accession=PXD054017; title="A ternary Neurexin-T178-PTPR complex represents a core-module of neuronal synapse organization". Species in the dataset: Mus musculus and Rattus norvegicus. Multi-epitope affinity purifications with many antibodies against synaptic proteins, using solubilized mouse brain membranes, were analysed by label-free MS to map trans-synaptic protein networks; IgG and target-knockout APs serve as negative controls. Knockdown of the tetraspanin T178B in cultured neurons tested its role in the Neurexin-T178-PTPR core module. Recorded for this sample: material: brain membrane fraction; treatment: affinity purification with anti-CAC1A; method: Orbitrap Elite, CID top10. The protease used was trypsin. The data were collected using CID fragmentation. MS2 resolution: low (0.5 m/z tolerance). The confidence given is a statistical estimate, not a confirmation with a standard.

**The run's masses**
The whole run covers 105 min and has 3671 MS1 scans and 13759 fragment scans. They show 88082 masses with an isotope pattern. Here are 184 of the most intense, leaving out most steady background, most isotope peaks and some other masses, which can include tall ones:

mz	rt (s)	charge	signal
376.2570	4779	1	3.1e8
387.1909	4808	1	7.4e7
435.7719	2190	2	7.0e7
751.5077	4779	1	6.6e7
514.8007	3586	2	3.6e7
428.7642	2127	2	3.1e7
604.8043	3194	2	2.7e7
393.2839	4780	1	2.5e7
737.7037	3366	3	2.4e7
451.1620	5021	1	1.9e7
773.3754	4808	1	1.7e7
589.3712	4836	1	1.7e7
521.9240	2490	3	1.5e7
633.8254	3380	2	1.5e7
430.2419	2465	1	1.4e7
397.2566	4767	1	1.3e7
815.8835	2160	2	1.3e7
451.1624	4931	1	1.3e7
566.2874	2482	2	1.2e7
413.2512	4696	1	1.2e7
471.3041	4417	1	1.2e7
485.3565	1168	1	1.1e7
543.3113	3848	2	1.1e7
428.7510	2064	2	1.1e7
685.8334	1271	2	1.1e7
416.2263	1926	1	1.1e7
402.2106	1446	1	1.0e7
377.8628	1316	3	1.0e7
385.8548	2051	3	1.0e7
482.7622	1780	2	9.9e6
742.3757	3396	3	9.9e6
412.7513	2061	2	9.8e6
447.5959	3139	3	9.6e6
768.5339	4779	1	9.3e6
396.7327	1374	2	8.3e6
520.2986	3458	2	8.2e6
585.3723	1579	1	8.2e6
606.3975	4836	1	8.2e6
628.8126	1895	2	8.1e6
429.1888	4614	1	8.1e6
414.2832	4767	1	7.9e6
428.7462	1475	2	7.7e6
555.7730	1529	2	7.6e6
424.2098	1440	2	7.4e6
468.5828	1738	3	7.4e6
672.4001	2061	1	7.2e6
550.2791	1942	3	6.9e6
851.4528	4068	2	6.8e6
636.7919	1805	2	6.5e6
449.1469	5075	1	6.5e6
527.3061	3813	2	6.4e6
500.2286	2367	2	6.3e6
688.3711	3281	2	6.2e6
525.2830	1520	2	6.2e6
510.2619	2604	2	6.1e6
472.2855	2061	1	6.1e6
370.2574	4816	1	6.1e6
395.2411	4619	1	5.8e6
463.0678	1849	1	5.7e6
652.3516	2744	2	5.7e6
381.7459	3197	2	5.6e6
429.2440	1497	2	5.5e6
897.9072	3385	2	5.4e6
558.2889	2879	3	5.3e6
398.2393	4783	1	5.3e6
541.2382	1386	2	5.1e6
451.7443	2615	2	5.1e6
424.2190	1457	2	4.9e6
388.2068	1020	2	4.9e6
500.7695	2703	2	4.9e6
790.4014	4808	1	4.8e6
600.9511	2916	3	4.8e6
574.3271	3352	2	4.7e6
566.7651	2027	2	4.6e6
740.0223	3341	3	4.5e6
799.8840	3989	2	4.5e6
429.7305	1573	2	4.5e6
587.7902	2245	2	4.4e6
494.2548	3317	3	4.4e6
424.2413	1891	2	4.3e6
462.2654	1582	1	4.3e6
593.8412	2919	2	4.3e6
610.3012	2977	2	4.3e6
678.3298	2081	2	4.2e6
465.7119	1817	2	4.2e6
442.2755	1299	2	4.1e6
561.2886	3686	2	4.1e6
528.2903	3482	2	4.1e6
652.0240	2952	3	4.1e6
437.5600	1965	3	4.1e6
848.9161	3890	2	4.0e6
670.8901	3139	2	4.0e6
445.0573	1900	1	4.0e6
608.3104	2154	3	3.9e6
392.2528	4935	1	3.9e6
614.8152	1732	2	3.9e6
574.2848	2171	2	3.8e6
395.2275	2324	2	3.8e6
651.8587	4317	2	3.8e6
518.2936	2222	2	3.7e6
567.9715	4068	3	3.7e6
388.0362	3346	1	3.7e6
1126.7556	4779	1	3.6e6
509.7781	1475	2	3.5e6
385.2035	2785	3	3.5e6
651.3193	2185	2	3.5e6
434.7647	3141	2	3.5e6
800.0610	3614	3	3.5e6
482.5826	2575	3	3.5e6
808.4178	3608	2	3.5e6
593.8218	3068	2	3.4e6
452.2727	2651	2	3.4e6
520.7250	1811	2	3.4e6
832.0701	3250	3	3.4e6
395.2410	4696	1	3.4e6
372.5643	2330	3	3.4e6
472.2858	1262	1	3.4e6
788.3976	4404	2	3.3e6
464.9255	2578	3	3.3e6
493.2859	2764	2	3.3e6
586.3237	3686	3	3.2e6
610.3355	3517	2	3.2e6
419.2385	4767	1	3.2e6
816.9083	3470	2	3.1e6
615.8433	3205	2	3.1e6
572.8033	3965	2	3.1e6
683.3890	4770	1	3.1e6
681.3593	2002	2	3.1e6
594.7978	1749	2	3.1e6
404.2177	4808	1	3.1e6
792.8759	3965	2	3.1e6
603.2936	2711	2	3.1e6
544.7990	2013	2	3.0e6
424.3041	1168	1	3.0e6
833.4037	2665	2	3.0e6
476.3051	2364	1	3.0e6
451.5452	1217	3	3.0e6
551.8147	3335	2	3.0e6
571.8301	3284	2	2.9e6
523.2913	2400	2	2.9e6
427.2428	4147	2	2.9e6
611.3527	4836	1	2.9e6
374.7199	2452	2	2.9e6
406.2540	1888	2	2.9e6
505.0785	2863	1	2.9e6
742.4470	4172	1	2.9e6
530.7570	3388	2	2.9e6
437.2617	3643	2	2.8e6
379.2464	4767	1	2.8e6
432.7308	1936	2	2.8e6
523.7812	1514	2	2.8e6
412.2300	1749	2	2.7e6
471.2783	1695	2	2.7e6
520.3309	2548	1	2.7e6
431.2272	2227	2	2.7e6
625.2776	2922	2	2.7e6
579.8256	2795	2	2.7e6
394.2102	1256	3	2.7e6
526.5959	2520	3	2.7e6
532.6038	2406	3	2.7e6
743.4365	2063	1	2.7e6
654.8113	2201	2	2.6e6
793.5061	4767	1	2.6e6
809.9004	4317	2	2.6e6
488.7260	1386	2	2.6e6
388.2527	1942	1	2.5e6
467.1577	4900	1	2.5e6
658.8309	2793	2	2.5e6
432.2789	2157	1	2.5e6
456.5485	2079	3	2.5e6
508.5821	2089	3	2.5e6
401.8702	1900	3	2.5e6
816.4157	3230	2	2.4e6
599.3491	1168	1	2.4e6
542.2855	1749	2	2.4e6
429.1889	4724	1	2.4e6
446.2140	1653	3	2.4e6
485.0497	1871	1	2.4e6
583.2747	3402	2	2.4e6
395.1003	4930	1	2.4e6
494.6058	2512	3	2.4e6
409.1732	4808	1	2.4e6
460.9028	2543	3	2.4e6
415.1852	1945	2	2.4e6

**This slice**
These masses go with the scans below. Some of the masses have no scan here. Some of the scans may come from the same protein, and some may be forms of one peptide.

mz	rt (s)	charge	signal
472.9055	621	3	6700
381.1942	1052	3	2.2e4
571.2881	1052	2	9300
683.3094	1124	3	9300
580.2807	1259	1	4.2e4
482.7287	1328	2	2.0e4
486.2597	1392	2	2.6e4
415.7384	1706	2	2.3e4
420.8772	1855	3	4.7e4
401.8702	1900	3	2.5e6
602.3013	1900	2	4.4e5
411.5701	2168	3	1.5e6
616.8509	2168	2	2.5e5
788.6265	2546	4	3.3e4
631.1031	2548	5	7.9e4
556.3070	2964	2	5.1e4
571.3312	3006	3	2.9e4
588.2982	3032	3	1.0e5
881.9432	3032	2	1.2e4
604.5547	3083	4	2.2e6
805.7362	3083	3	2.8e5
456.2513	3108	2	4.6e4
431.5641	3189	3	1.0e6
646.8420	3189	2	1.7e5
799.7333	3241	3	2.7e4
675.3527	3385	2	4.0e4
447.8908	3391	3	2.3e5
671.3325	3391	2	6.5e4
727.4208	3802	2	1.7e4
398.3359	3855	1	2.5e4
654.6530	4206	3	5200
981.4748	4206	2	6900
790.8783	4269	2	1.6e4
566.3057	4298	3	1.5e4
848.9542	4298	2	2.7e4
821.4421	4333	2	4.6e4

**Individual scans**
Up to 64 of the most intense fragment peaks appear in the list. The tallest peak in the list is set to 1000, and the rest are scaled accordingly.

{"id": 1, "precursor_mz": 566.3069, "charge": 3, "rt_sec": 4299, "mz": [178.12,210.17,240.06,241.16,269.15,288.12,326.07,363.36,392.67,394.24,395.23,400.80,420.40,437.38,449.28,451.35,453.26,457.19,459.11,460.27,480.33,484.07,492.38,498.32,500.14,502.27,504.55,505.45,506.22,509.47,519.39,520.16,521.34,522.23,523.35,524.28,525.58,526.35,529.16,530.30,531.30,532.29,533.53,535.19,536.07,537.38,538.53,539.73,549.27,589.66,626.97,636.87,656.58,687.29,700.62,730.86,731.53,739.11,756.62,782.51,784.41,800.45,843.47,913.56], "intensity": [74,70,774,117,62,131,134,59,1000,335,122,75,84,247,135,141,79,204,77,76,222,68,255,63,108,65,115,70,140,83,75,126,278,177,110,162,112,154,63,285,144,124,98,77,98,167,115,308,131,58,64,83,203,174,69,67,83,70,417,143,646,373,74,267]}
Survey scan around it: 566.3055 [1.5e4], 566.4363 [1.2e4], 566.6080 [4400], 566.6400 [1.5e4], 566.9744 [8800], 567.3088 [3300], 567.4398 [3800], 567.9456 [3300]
Candidates, best first:
1. ALQLC[Carbamidomethyl]TLLPYYSVR | good
Peak annotations:
ion	m/z
y4	524.28
y6	784.41
y6²⁺	392.67
y7²⁺	449.28
y12²⁺	756.62
b7	800.45
b7²⁺	400.80
b8	913.56
b8²⁺	457.19
y5 or b6	687.29

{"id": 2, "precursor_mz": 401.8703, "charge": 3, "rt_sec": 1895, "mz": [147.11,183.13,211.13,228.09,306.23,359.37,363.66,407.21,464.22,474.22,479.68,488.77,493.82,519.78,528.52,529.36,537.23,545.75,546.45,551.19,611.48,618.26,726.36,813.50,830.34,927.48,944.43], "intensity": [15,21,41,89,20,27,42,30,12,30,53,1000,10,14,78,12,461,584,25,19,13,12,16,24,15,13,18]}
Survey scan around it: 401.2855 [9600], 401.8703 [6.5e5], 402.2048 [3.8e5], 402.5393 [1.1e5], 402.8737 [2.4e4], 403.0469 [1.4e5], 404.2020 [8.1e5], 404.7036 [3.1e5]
Candidates, best first:
1. LNYSDHDVIK | firm
Peak annotations:
ion	m/z
y3	359.37
y4	474.22
y6	726.36
y6²⁺	363.66
y7	813.50
y7²⁺	407.21
y8²⁺	488.77
y9²⁺	545.75
b2	228.09
b8	944.43
y8-H2O²⁺	479.68
b2-NH3	211.13
y9-H2O²⁺ or y9-NH3²⁺	537.23

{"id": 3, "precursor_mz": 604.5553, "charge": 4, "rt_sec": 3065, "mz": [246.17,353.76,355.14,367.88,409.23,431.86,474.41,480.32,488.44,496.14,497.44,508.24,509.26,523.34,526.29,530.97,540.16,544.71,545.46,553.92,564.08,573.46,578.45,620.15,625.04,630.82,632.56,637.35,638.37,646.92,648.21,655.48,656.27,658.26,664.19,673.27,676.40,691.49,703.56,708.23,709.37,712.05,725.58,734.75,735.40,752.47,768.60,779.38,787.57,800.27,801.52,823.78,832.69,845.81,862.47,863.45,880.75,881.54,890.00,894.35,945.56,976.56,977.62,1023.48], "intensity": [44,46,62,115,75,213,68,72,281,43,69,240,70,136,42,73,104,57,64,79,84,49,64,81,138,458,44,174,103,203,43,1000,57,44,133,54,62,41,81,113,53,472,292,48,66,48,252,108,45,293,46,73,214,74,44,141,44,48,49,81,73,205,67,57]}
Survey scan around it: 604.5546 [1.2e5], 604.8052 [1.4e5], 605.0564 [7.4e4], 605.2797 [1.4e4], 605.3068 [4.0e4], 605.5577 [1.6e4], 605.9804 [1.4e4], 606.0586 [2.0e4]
Candidates, best first:
1. QLFHPEQLITGKEDAANNYAR | firm
Peak annotations:
ion	m/z
y2	246.17
y3	409.23
y4	523.34
y5	637.35
y6	708.23
y7	779.38
y8	894.35
y9	1023.48
y12²⁺	655.48
y13²⁺	712.05
y14²⁺	768.60
y15²⁺	832.69
y17²⁺	945.56
y17³⁺	630.82
y19³⁺	725.58
b4	526.29
b16²⁺	890.00
b6-NH3	735.40
b7-H2O	862.47
b7-NH3	863.45
b8-NH3	976.56
b4-H2O or b13³⁺	508.24
y6 13C	709.37
b8-NH3 13C	977.62

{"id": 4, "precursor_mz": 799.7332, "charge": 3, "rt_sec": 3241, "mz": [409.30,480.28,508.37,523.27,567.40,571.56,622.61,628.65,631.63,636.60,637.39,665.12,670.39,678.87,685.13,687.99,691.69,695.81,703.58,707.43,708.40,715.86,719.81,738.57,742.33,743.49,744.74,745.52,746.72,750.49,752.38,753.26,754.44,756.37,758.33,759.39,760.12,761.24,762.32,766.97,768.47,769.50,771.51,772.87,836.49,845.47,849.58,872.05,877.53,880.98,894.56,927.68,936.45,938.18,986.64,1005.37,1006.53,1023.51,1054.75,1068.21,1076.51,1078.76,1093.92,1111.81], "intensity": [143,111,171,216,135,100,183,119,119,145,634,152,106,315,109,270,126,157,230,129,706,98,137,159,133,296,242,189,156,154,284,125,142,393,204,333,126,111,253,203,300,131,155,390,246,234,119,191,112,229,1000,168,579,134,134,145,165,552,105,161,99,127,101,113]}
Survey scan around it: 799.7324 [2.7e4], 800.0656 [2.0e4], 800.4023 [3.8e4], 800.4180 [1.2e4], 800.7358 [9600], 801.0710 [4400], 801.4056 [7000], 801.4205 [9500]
Candidates, best first:
1. QLFHPEQLIT[Dehydrated]GKEDAANNYAR | tentative
2. QLFHPE[Dehydrated]QLITGKEDAANNYAR | speculative
3. QLFHPEQLITGKE[Dehydrated]DAANNYAR | speculative
Too few site-determining ions to place the modification firmly.
Peak annotations (best match):
ion	m/z
y3	409.30
y4	523.27
y5	637.39
y6	708.40
y8	894.56
y9	1023.51
y14²⁺	759.39
y17²⁺	936.45
y19²⁺	1078.76
b6	752.38
b12²⁺	687.99
b15²⁺	845.47
b16²⁺	880.98
b17²⁺	938.18
b19²⁺	1076.51
b6 13C	753.26

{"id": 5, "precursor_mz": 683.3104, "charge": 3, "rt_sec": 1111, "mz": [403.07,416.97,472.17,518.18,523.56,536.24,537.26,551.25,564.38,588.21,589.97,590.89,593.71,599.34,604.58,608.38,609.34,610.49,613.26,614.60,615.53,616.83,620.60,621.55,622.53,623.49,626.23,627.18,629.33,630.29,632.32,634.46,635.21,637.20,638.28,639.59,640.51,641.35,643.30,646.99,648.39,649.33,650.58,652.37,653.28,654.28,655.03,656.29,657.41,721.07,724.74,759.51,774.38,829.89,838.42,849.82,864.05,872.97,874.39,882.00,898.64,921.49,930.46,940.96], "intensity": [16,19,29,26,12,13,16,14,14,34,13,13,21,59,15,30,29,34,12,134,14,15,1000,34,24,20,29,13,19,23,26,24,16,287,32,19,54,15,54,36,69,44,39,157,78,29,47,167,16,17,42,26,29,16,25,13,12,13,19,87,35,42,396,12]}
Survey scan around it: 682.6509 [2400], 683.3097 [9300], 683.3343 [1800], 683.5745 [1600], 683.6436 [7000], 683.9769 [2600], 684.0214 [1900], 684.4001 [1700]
Candidates, best first:
1. SYLGPGSTSPLDNSNNPN[Deamidated]GR | speculative
2. SYLGPGSTSPLDNSN[Deamidated]NPNGR | speculative
3. SYLGPGSTSPLDNSNN[Deamidated]PNGR | speculative
Too few site-determining ions to place the modification firmly.
Peak annotations (best match):
ion	m/z
y12²⁺	643.30
b5	518.18

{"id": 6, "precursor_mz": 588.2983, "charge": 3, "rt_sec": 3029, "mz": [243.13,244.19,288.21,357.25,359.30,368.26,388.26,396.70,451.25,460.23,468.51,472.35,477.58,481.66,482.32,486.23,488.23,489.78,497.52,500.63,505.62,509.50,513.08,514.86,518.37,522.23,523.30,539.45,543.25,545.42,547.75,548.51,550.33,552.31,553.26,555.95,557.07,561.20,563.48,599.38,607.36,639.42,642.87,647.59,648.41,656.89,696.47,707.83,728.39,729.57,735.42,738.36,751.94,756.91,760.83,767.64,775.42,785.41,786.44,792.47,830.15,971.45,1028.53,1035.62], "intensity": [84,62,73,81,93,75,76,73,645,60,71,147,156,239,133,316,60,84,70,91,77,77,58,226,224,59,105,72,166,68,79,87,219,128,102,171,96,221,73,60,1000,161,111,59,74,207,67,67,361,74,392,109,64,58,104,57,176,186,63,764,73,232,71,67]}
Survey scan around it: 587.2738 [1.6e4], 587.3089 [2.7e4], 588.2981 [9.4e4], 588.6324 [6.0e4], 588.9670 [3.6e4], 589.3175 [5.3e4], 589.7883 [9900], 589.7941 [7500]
Candidates, best first:
1. NKNELEGWGQGVYIR | firm
Peak annotations:
ion	m/z
y2	288.21
y3	451.25
y4	550.33
y5	607.36
y6	735.42
y6²⁺	368.26
y7	792.47
y7²⁺	396.70
y8²⁺	489.78
y9	1035.62
y9²⁺	518.37
y11²⁺	639.42
y13²⁺	760.83
b2	243.13
b3	357.25
b5	599.38
b6	728.39
b7	785.41
b8	971.45
b9	1028.53
b9²⁺	514.86
b12²⁺	656.89
b13²⁺	738.36
y7-NH3	775.42
b4 or b8²⁺	486.23
b6 13C	729.57
b7 13C	786.44

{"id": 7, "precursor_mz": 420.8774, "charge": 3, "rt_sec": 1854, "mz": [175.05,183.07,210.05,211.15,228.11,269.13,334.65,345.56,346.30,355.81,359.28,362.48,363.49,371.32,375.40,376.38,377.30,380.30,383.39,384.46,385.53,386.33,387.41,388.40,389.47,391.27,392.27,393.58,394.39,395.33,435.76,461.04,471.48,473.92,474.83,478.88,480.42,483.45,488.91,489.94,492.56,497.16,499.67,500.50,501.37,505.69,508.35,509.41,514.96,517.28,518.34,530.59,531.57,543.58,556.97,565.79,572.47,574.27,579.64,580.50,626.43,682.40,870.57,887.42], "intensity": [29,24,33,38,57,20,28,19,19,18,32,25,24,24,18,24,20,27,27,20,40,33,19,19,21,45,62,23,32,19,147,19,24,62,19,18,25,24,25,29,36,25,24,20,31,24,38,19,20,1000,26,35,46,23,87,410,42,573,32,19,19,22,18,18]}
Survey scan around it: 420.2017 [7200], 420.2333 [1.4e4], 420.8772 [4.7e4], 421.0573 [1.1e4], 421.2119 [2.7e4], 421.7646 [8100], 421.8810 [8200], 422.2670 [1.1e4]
Candidates, best first:
1. LNYSDH[Carbamidomethyl]DVIK | tentative
2. LNYSDHD[Carbamidomethyl]VIK | speculative
Too few site-determining ions to place the modification firmly.
Peak annotations (best match):
ion	m/z
y3	359.28
y5²⁺	334.65
y6²⁺	392.27
y7²⁺	435.76
y8²⁺	517.28
y9²⁺	574.27
b2	228.11
b3	391.27
b8²⁺	501.37
b2-NH3	211.15

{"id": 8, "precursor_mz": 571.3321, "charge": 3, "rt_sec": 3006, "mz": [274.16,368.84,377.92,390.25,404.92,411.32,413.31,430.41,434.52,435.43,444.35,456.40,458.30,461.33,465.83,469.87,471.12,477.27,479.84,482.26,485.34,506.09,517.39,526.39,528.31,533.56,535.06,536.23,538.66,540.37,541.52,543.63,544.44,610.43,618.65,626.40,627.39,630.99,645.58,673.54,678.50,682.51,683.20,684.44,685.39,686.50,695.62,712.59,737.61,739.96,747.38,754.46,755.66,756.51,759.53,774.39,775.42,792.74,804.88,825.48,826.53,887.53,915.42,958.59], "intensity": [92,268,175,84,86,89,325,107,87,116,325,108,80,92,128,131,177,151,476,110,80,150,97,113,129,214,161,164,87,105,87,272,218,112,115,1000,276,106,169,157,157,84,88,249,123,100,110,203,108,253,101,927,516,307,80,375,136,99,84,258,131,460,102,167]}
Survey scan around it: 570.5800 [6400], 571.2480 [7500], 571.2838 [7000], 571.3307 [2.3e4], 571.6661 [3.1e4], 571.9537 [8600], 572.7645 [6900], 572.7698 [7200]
Candidates, best first:
1. SNFKPSLLAQKIE[Dehydrated]VR | fair
Peak annotations:
ion	m/z
y2	274.16
y5	626.40
y6	754.46
y7	825.48
y7²⁺	413.31
y8²⁺	469.87
y9²⁺	526.39
y11²⁺	618.65
y12²⁺	682.51
b4	477.27
b7	774.39
b8	887.53
b8²⁺	444.35
b9	958.59
b9²⁺	479.84
y5 13C	627.39
b7 13C	775.42
y7 13C	826.53

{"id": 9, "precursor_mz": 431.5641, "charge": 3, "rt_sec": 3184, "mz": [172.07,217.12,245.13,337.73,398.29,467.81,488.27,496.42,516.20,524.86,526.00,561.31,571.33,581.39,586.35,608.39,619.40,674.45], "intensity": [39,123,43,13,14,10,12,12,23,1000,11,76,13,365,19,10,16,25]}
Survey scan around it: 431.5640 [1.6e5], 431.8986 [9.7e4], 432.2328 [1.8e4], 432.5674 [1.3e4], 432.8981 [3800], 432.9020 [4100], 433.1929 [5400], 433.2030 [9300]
Candidates, best first:
1. MIGGLFIYNHK | firm
Peak annotations:
ion	m/z
y3	398.29
y4	561.31
y5	674.45
y9²⁺	524.86
y10²⁺	581.39
b2	245.13
b6	619.40
a2	217.12

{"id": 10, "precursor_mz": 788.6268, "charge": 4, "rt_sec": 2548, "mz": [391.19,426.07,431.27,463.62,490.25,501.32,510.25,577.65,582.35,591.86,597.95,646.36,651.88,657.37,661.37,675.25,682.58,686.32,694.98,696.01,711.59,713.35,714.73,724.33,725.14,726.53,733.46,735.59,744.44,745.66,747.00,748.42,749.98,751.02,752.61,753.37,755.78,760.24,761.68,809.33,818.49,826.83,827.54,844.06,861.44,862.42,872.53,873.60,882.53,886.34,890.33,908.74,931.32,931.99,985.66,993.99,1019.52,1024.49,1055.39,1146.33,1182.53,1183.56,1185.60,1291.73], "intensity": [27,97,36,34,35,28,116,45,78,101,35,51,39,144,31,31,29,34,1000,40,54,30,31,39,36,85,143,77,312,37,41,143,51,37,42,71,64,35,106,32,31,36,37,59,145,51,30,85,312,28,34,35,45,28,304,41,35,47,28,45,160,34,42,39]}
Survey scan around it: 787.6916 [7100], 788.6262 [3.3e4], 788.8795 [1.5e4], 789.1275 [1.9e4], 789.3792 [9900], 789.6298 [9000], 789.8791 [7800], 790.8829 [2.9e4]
Candidates, best first:
1. ATGEHASVHEYPGELGQPPGLYPSNHPPGR | firm
Peak annotations:
ion	m/z
y4	426.07
y8	861.44
y8²⁺	431.27
y9	1024.49
y12	1291.73
y12²⁺	646.36
y13²⁺	694.98
y16²⁺	844.06
y19²⁺	985.66
y19³⁺	657.37
b8	753.37
b9	890.33
b10	1019.52
b10²⁺	510.25
b11	1182.53
b11²⁺	591.86
b14²⁺	733.46
b16²⁺	818.49
b17²⁺	882.53
b17-H2O²⁺	873.60
b11 13C	1183.56

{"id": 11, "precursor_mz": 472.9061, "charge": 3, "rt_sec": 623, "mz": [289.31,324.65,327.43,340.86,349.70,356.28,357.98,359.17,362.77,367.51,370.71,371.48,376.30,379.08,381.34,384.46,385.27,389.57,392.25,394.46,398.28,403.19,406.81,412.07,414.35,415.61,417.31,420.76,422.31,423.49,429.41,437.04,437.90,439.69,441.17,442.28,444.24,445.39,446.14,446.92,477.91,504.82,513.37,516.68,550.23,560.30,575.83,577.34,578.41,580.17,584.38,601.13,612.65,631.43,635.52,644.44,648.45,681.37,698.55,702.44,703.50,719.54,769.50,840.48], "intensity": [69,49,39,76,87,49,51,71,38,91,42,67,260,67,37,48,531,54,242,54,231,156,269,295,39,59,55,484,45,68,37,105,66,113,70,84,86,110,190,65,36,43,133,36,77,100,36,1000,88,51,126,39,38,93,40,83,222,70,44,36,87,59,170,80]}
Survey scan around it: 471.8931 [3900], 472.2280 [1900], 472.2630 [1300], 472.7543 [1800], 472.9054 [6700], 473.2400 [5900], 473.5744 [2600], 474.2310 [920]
Candidates, best first:
1. DKET[Dehydrated]KNAANASASK | speculative
2. DKE[Dehydrated]TKNAANASASK | speculative
3. D[Dehydrated]KETKNAANASASK | speculative
Too few site-determining ions to place the modification firmly.
Peak annotations (best match):
ion	m/z
y4	392.25
y6	577.34
y7	648.45
y9²⁺	417.31
b5	584.38
b6	698.55
b6²⁺	349.70
b7	769.50
b7²⁺	385.27
b8	840.48
b8²⁺	420.76
b9²⁺	477.91
b10²⁺	513.37
y6-NH3	560.30
b6-NH3	681.37
b7-H2O²⁺	376.30
y6 13C	578.41

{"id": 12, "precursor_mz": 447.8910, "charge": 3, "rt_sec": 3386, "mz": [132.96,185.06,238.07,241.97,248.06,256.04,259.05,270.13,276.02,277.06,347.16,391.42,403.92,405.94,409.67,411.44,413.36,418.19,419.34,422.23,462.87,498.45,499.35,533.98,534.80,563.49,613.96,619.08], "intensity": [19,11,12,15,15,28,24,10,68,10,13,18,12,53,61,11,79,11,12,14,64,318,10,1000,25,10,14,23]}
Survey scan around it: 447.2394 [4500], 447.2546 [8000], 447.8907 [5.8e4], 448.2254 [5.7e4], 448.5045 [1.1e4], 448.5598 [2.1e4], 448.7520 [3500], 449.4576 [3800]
Candidates, best first:
1. DC[Carbamidomethyl]AAVFDKFIR | firm
Peak annotations:
ion	m/z
y6²⁺	413.36
y7²⁺	462.87
y8²⁺	498.45
y9²⁺	533.98
y10³⁺	409.67

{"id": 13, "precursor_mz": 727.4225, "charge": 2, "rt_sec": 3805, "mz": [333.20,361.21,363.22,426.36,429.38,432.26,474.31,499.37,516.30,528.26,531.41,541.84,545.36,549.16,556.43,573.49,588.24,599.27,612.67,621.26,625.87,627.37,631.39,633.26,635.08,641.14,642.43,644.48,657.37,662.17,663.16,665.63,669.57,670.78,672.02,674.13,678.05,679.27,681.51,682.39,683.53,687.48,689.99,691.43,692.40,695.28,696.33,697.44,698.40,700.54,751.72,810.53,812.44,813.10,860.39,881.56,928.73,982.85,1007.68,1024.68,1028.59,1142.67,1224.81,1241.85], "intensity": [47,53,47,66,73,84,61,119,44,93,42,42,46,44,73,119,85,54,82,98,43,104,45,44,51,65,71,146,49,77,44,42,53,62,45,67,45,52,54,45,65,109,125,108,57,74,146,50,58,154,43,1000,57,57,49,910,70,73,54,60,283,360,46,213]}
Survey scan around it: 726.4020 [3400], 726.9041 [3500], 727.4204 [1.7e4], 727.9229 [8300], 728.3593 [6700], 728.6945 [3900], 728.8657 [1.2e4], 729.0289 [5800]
Candidates, best first:
1. VIVNFAPTIQE[Dehydrated]IK | fair
2. VIVNFAPT[Dehydrated]IQEIK | speculative
Too few site-determining ions to place the modification firmly.
Peak annotations (best match):
ion	m/z
y4	499.37
y7	810.53
y8	881.56
y9	1028.59
y10	1142.67
y11	1241.85
y12²⁺	678.05
b4	426.36
b5	573.49
b6	644.48
y11-NH3	1224.81
b5-NH3	556.43
b6-NH3	627.37
a5	545.36
y11-H2O²⁺ or y5	612.67

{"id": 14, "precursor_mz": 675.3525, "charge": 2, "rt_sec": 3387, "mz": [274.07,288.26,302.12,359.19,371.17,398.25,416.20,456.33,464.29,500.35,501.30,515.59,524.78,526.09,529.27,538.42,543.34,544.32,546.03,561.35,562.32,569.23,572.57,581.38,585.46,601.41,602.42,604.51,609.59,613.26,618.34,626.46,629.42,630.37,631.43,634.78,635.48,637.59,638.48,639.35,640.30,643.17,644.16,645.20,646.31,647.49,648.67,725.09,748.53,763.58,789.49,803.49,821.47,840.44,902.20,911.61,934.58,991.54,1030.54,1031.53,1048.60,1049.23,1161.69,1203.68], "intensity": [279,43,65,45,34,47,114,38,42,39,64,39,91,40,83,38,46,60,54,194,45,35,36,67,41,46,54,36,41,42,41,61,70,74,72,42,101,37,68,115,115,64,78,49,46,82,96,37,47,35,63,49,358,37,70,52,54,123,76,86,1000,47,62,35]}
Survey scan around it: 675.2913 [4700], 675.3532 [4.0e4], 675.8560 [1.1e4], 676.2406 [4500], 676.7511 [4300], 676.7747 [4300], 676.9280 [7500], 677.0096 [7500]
Compared with scan 9, the neutral mass is about 57.02 Da heavier. Recurring here: that scan's y4, y9²⁺ and y10²⁺. Moved by the same mass: scan 9's b2 to 302.12.
Candidates, best first:
1. [Carbamidomethyl]-MIGGLFIYNHK | fair
2. M[Carbamidomethyl]IGGLFIYNHK | speculative
Too few site-determining ions to place the modification firmly.
Peak annotations (best match):
ion	m/z
y4	561.35
y6	821.47
y8	991.54
y9	1048.60
y9²⁺	524.78
y10	1161.69
y10²⁺	581.38
b2	302.12
b3	359.19
b4	416.20
b5	529.27
b7	789.49
b10	1203.68
y4-H2O	543.34
y4-NH3	544.32
y9-H2O	1030.54
y9-NH3	1031.53
a2	274.07
a5	501.30
y4 13C	562.32

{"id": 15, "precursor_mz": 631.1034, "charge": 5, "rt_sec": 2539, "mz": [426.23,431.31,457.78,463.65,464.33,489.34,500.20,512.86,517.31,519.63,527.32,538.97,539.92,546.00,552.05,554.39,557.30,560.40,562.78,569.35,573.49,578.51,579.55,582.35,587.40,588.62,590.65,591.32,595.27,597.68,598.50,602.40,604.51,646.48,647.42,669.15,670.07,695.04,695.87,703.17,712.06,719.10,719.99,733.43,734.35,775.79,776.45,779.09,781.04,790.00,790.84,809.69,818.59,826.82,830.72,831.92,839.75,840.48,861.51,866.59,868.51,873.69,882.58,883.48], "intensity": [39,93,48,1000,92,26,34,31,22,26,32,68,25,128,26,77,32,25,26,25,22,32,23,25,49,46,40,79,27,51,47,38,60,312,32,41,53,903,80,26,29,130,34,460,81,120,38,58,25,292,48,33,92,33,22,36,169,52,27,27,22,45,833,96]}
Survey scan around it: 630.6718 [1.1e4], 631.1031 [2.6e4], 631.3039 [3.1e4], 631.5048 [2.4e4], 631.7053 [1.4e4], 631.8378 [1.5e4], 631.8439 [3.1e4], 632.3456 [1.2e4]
The same neutral mass as scan 10, in a different charge state and at about the same time. The peaks in common include scan 10's b14²⁺, b16²⁺, b17²⁺, y4, y8, y8²⁺, y12²⁺ and y13²⁺.
Candidates, best first:
1. ATGEHASVHEYPGELGQPPGLYPSNHPPGR | good
Peak annotations:
ion	m/z
y4	426.23
y8	861.51
y8²⁺	431.31
y12²⁺	646.48
y13²⁺	695.04
b14²⁺	733.43
b15²⁺	790.00
b16²⁺	818.59
b16³⁺	546.00
b17²⁺	882.58

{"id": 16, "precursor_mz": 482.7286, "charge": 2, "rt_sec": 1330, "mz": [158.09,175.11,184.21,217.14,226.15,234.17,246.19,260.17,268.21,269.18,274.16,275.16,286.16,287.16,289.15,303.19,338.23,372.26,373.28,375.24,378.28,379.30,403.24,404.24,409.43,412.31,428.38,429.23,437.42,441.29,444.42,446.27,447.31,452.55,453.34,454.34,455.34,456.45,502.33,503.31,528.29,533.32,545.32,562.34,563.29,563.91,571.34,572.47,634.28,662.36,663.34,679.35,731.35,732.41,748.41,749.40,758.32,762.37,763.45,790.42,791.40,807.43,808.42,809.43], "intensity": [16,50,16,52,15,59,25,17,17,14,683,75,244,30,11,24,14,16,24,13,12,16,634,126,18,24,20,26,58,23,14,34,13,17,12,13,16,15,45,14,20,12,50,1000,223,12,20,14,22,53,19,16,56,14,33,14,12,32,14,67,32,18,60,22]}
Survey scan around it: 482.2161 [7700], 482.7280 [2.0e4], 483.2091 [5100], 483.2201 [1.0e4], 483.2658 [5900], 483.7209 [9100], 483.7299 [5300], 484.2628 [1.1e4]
Candidates, best first:
1. REM[Oxidation]EEVR | good
Peak annotations:
ion	m/z
y1	175.11
y2	274.16
y3	403.24
y6	808.42
b2	286.16
b4	562.34
y5-NH3	662.36
b4-NH3	545.32
a6	762.37
y3 13C	404.24
b4 13C	563.29
y5-NH3 13C	663.34
y6 13C	809.43

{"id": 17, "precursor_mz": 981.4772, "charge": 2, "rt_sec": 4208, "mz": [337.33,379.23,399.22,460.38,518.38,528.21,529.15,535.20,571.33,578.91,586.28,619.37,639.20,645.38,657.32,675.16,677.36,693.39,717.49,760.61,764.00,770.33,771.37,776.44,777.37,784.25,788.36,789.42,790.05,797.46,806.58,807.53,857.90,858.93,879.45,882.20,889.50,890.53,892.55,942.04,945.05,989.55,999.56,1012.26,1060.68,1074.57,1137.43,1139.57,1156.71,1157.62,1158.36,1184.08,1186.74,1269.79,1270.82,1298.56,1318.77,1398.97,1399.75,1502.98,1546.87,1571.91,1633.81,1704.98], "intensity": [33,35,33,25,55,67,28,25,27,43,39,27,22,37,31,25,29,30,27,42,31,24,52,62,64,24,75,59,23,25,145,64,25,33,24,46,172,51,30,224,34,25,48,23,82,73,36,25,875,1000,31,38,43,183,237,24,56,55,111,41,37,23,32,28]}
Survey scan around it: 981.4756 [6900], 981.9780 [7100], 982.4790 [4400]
Candidates, best first:
1. EEASFELPGLLMQGSPEK | good
Peak annotations:
ion	m/z
y4	460.38
y6	645.38
y7	776.44
y8	889.50
y11	1156.71
y11²⁺	578.91
y12	1269.79
b6	693.39
b7	806.58
b11	1186.74
b4-H2O	399.22
b7-H2O	788.36
b15-H2O	1571.91
b7 13C	807.53
y8 13C	890.53

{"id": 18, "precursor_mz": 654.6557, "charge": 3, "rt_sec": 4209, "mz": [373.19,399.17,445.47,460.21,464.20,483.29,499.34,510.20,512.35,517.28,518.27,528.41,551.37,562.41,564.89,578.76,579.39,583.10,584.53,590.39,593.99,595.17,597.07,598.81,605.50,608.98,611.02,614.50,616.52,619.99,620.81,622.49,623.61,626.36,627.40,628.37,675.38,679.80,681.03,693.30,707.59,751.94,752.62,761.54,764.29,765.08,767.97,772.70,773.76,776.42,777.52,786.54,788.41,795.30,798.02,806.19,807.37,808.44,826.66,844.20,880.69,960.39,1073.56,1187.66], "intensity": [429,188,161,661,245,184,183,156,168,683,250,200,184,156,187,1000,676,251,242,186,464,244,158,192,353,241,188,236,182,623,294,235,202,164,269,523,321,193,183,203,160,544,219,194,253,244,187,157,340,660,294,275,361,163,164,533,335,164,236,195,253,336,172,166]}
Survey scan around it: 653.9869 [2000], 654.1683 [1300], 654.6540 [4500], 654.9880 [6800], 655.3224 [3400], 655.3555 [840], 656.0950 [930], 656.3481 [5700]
The same neutral mass as scan 17, in a different charge state and at about the same time. Shared peaks include that scan's b6, b7, y4, y7 and y11²⁺.
Candidates, best first:
1. EEASFELPGLLMQGSPEK | firm
Peak annotations:
ion	m/z
y3	373.19
y4	460.21
y5	517.28
y7	776.42
y11²⁺	578.76
y14²⁺	773.76
b6	693.30
b7	806.19
b9	960.39
b10	1073.56
b11²⁺	593.99
b14²⁺	751.94
b15²⁺	795.30
b4-H2O	399.17
b10-H2O²⁺	528.41
b15-H2O²⁺	786.54
y5 13C	518.27
y7 13C	777.52
b7 13C	807.37

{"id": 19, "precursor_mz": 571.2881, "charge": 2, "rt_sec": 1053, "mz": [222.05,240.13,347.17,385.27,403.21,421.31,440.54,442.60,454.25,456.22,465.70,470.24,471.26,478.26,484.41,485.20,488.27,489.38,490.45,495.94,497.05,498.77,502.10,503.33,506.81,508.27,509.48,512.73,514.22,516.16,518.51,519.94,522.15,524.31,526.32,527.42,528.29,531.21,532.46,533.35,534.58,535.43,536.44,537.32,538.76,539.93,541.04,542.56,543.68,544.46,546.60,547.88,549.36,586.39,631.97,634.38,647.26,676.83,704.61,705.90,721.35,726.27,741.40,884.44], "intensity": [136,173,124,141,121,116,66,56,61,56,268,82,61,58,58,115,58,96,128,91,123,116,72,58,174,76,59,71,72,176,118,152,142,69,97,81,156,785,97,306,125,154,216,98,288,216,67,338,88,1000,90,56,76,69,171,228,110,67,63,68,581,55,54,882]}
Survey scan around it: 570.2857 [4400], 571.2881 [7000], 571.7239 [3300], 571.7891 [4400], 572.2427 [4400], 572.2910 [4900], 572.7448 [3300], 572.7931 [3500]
Candidates, best first:
1. EKYSTSVAEK | firm
Peak annotations:
ion	m/z
y3	347.17
y5	533.35
y6	634.38
y7	721.35
y8	884.44
y9²⁺	506.81
b3	421.31
b4	508.27
b2-H2O	240.13
b3-H2O	403.21

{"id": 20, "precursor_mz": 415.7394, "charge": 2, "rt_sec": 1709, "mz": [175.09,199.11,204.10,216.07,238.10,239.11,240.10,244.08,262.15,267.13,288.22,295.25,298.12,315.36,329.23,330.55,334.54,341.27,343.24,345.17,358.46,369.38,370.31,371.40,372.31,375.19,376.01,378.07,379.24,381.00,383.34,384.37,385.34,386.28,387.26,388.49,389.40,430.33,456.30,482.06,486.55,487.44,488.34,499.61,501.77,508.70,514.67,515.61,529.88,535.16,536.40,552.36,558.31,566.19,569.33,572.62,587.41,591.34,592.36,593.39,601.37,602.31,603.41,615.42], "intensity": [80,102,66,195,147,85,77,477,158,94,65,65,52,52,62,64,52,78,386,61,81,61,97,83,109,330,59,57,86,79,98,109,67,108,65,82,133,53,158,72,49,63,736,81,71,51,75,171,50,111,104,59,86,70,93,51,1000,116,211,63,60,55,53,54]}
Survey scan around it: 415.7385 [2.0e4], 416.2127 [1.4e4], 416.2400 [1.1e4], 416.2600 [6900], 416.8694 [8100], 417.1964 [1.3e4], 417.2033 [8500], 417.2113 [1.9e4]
Candidates, best first:
1. [Carbamidomethyl]-GEVLISR | tentative
2. GE[Carbamidomethyl]VLISR | speculative
Too few site-determining ions to place the modification firmly.
Peak annotations (best match):
ion	m/z
y1	175.09
y2	262.15
y3	375.19
y4	488.34
y5	587.41
b2	244.08
b3	343.24
b4	456.30
b5	569.33
a2	216.07
y3 13C	376.01

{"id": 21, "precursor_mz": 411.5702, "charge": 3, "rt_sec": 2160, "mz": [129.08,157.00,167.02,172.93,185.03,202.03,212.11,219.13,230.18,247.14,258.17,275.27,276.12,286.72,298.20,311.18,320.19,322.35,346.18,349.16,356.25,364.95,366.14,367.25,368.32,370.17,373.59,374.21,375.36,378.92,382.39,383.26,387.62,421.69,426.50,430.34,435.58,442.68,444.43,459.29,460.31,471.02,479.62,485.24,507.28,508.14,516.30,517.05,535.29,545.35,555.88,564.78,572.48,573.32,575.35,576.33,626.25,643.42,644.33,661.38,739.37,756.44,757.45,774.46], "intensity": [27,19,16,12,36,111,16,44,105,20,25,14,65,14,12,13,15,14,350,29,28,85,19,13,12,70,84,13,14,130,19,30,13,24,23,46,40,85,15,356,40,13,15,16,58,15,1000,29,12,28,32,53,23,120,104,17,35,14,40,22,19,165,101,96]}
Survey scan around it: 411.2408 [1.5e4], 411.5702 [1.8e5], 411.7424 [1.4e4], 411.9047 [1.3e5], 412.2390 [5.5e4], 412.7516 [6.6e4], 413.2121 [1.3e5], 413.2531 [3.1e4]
Candidates, best first:
1. SNFKPSLLAQK | firm
Peak annotations:
ion	m/z
y3	346.18
y4	459.29
y5	572.48
y7	756.44
y8²⁺	442.68
y9²⁺	516.30
y10²⁺	573.32
b2	202.03
b3	349.16
b6	661.38
b7	774.46
y1-H2O	129.08
y2-NH3	258.17
y9-H2O²⁺	507.28
b2-NH3	185.03
b6-NH3	644.33
y4²⁺ or b4-H2O²⁺	230.18
y7²⁺ or b7-H2O²⁺	378.92
y4 13C	460.31
y7 13C	757.45

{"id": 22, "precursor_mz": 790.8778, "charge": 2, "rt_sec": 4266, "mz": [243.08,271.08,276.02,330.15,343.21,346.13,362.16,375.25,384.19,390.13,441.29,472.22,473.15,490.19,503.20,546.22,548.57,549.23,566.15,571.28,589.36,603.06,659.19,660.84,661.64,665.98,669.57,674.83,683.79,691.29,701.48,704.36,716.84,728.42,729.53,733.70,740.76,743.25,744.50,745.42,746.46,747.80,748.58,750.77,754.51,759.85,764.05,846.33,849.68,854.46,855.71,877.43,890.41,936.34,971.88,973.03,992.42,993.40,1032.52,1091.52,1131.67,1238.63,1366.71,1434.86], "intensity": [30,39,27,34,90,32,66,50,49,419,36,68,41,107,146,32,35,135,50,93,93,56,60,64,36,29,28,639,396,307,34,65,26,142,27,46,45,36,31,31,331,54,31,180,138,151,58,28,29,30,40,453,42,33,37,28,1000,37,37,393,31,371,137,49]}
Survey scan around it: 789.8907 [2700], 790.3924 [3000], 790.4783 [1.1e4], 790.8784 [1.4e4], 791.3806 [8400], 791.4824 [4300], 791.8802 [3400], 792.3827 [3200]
Candidates, best first:
1. TIQFVDWC[Carbamidomethyl]PT[Dehydrated]GFK | fair
Peak annotations:
ion	m/z
y6	691.29
y6²⁺	346.13
y7	877.43
y8	992.42
y9	1091.52
y9²⁺	546.22
y10	1238.63
y11	1366.71
y11²⁺	683.79
b3	343.21
b4	490.19
b5	589.36
b6	704.36
b7	890.41
y11-H2O²⁺	674.83
b4-H2O	472.22
b5-H2O	571.28
b8-H2O	1032.52
y8 13C	993.40

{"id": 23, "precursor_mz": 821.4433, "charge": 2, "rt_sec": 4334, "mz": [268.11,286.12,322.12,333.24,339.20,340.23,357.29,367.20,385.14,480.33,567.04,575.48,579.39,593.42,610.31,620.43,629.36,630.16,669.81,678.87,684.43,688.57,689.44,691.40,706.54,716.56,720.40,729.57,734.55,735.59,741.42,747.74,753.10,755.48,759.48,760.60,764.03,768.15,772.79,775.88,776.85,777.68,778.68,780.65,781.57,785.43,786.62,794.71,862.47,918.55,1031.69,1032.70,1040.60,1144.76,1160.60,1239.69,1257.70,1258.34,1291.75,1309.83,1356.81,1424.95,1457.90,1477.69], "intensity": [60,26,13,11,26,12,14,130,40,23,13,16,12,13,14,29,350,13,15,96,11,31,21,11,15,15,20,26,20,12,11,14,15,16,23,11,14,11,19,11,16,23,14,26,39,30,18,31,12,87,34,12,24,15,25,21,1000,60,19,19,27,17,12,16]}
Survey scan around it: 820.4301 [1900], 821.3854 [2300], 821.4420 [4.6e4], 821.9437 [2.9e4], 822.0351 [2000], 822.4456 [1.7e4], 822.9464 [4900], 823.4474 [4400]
Candidates, best first:
1. ALTVPE[Dehydrated]LTQQVFDAK | tentative
2. ALTVPELT[Dehydrated]QQVFDAK | speculative
Too few site-determining ions to place the modification firmly.
Peak annotations (best match):
ion	m/z
y4	480.33
y10	1160.60
y11	1257.70
y11²⁺	629.36
y12	1356.81
y12²⁺	678.87
y13²⁺	729.57
b3	286.12
b4	385.14
y9-H2O	1031.69
y11-H2O	1239.69
y11-H2O²⁺	620.43
b3-H2O	268.11
b4-H2O	367.20
b7-H2O	688.57
b9-NH3 or y8-H2O	918.55
y9-H2O 13C	1032.70

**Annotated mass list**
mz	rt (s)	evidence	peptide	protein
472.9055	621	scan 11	DKET[Dehydrated]KNAANASASK (only a guess)	Map1b, if the peptide is right
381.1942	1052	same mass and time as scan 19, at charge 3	EKYSTSVAEK	Rab11fip2
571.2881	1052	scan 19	EKYSTSVAEK	Rab11fip2
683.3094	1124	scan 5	SYLGPGSTSPLDNSNNPN[Deamidated]GR (only a guess)	Slc6a17, if the peptide is right
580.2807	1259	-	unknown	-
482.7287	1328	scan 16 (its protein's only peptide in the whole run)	REM[Oxidation]EEVR	Ankmy1 (rests on one peptide)
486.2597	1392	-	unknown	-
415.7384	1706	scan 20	[Carbamidomethyl]-GEVLISR (only a guess)	Ap2m1 (or a close relative), if the peptide is right
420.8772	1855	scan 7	LNYSDH[Carbamidomethyl]DVIK (only a guess)	Ap2m1, if the peptide is right
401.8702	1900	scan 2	LNYSDHDVIK	Ap2m1
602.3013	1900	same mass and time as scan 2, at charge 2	LNYSDHDVIK	Ap2m1
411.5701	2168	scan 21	SNFKPSLLAQK	Ap2m1
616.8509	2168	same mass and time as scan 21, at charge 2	SNFKPSLLAQK	Ap2m1
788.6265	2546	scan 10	ATGEHASVHEYPGELGQPPGLYPSNHPPGR	Cacnb1
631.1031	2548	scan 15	ATGEHASVHEYPGELGQPPGLYPSNHPPGR	Cacnb1
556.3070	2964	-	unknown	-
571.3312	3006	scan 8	SNFKPSLLAQKIE[Dehydrated]VR (uncertain)	Ap2m1, if the peptide is right
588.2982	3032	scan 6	NKNELEGWGQGVYIR	Cacnb1
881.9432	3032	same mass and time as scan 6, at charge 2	NKNELEGWGQGVYIR	Cacnb1
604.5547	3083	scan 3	QLFHPEQLITGKEDAANNYAR	Tuba1a (or a close relative)
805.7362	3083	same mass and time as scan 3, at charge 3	QLFHPEQLITGKEDAANNYAR	Tuba1a (or a close relative)
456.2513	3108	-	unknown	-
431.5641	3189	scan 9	MIGGLFIYNHK	Ap2m1
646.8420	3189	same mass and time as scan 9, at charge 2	MIGGLFIYNHK	Ap2m1
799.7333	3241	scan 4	QLFHPEQLIT[Dehydrated]GKEDAANNYAR (only a guess)	Tuba1a (or a close relative), if the peptide is right
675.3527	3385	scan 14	[Carbamidomethyl]-MIGGLFIYNHK (site uncertain)	Ap2m1
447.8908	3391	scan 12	DC[Carbamidomethyl]AAVFDKFIR	Btbd17
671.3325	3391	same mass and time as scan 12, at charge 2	DC[Carbamidomethyl]AAVFDKFIR	Btbd17
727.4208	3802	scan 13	VIVNFAPTIQE[Dehydrated]IK (site uncertain)	Negr1
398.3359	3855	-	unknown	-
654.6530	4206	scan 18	EEASFELPGLLMQGSPEK	Rab11fip2
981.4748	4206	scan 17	EEASFELPGLLMQGSPEK	Rab11fip2
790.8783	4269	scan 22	TIQFVDWC[Carbamidomethyl]PT[Dehydrated]GFK (uncertain)	Tuba1a (or a close relative), if the peptide is right
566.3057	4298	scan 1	ALQLC[Carbamidomethyl]TLLPYYSVR	Dgke
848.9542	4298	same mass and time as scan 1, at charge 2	ALQLC[Carbamidomethyl]TLLPYYSVR	Dgke
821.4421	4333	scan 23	ALTVPE[Dehydrated]LTQQVFDAK (site uncertain)	Tubb5

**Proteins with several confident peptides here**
- Scans 2, 9, 14 and 21: 3 peptides of AP-2 complex subunit mu (Ap2m1, P84091, Mus musculus). These scans cover residues 1-11, 309-319 and 411-420 of its 435 residues. Scans 7, 8 and 20 may belong here too.
- Scans 6, 10 and 15: 2 peptides of Voltage-dependent L-type calcium channel subunit beta-1 (Cacnb1, P54283, Rattus norvegicus). These scans cover residues 458-487 and 583-597 of its 597 residues.
- Scans 17, 18 and 19: 2 peptides of Rab11 family-interacting protein 2 (Rab11fip2, G3XA57, Mus musculus). These scans cover residues 45-54 and 62-79 of its 512 residues.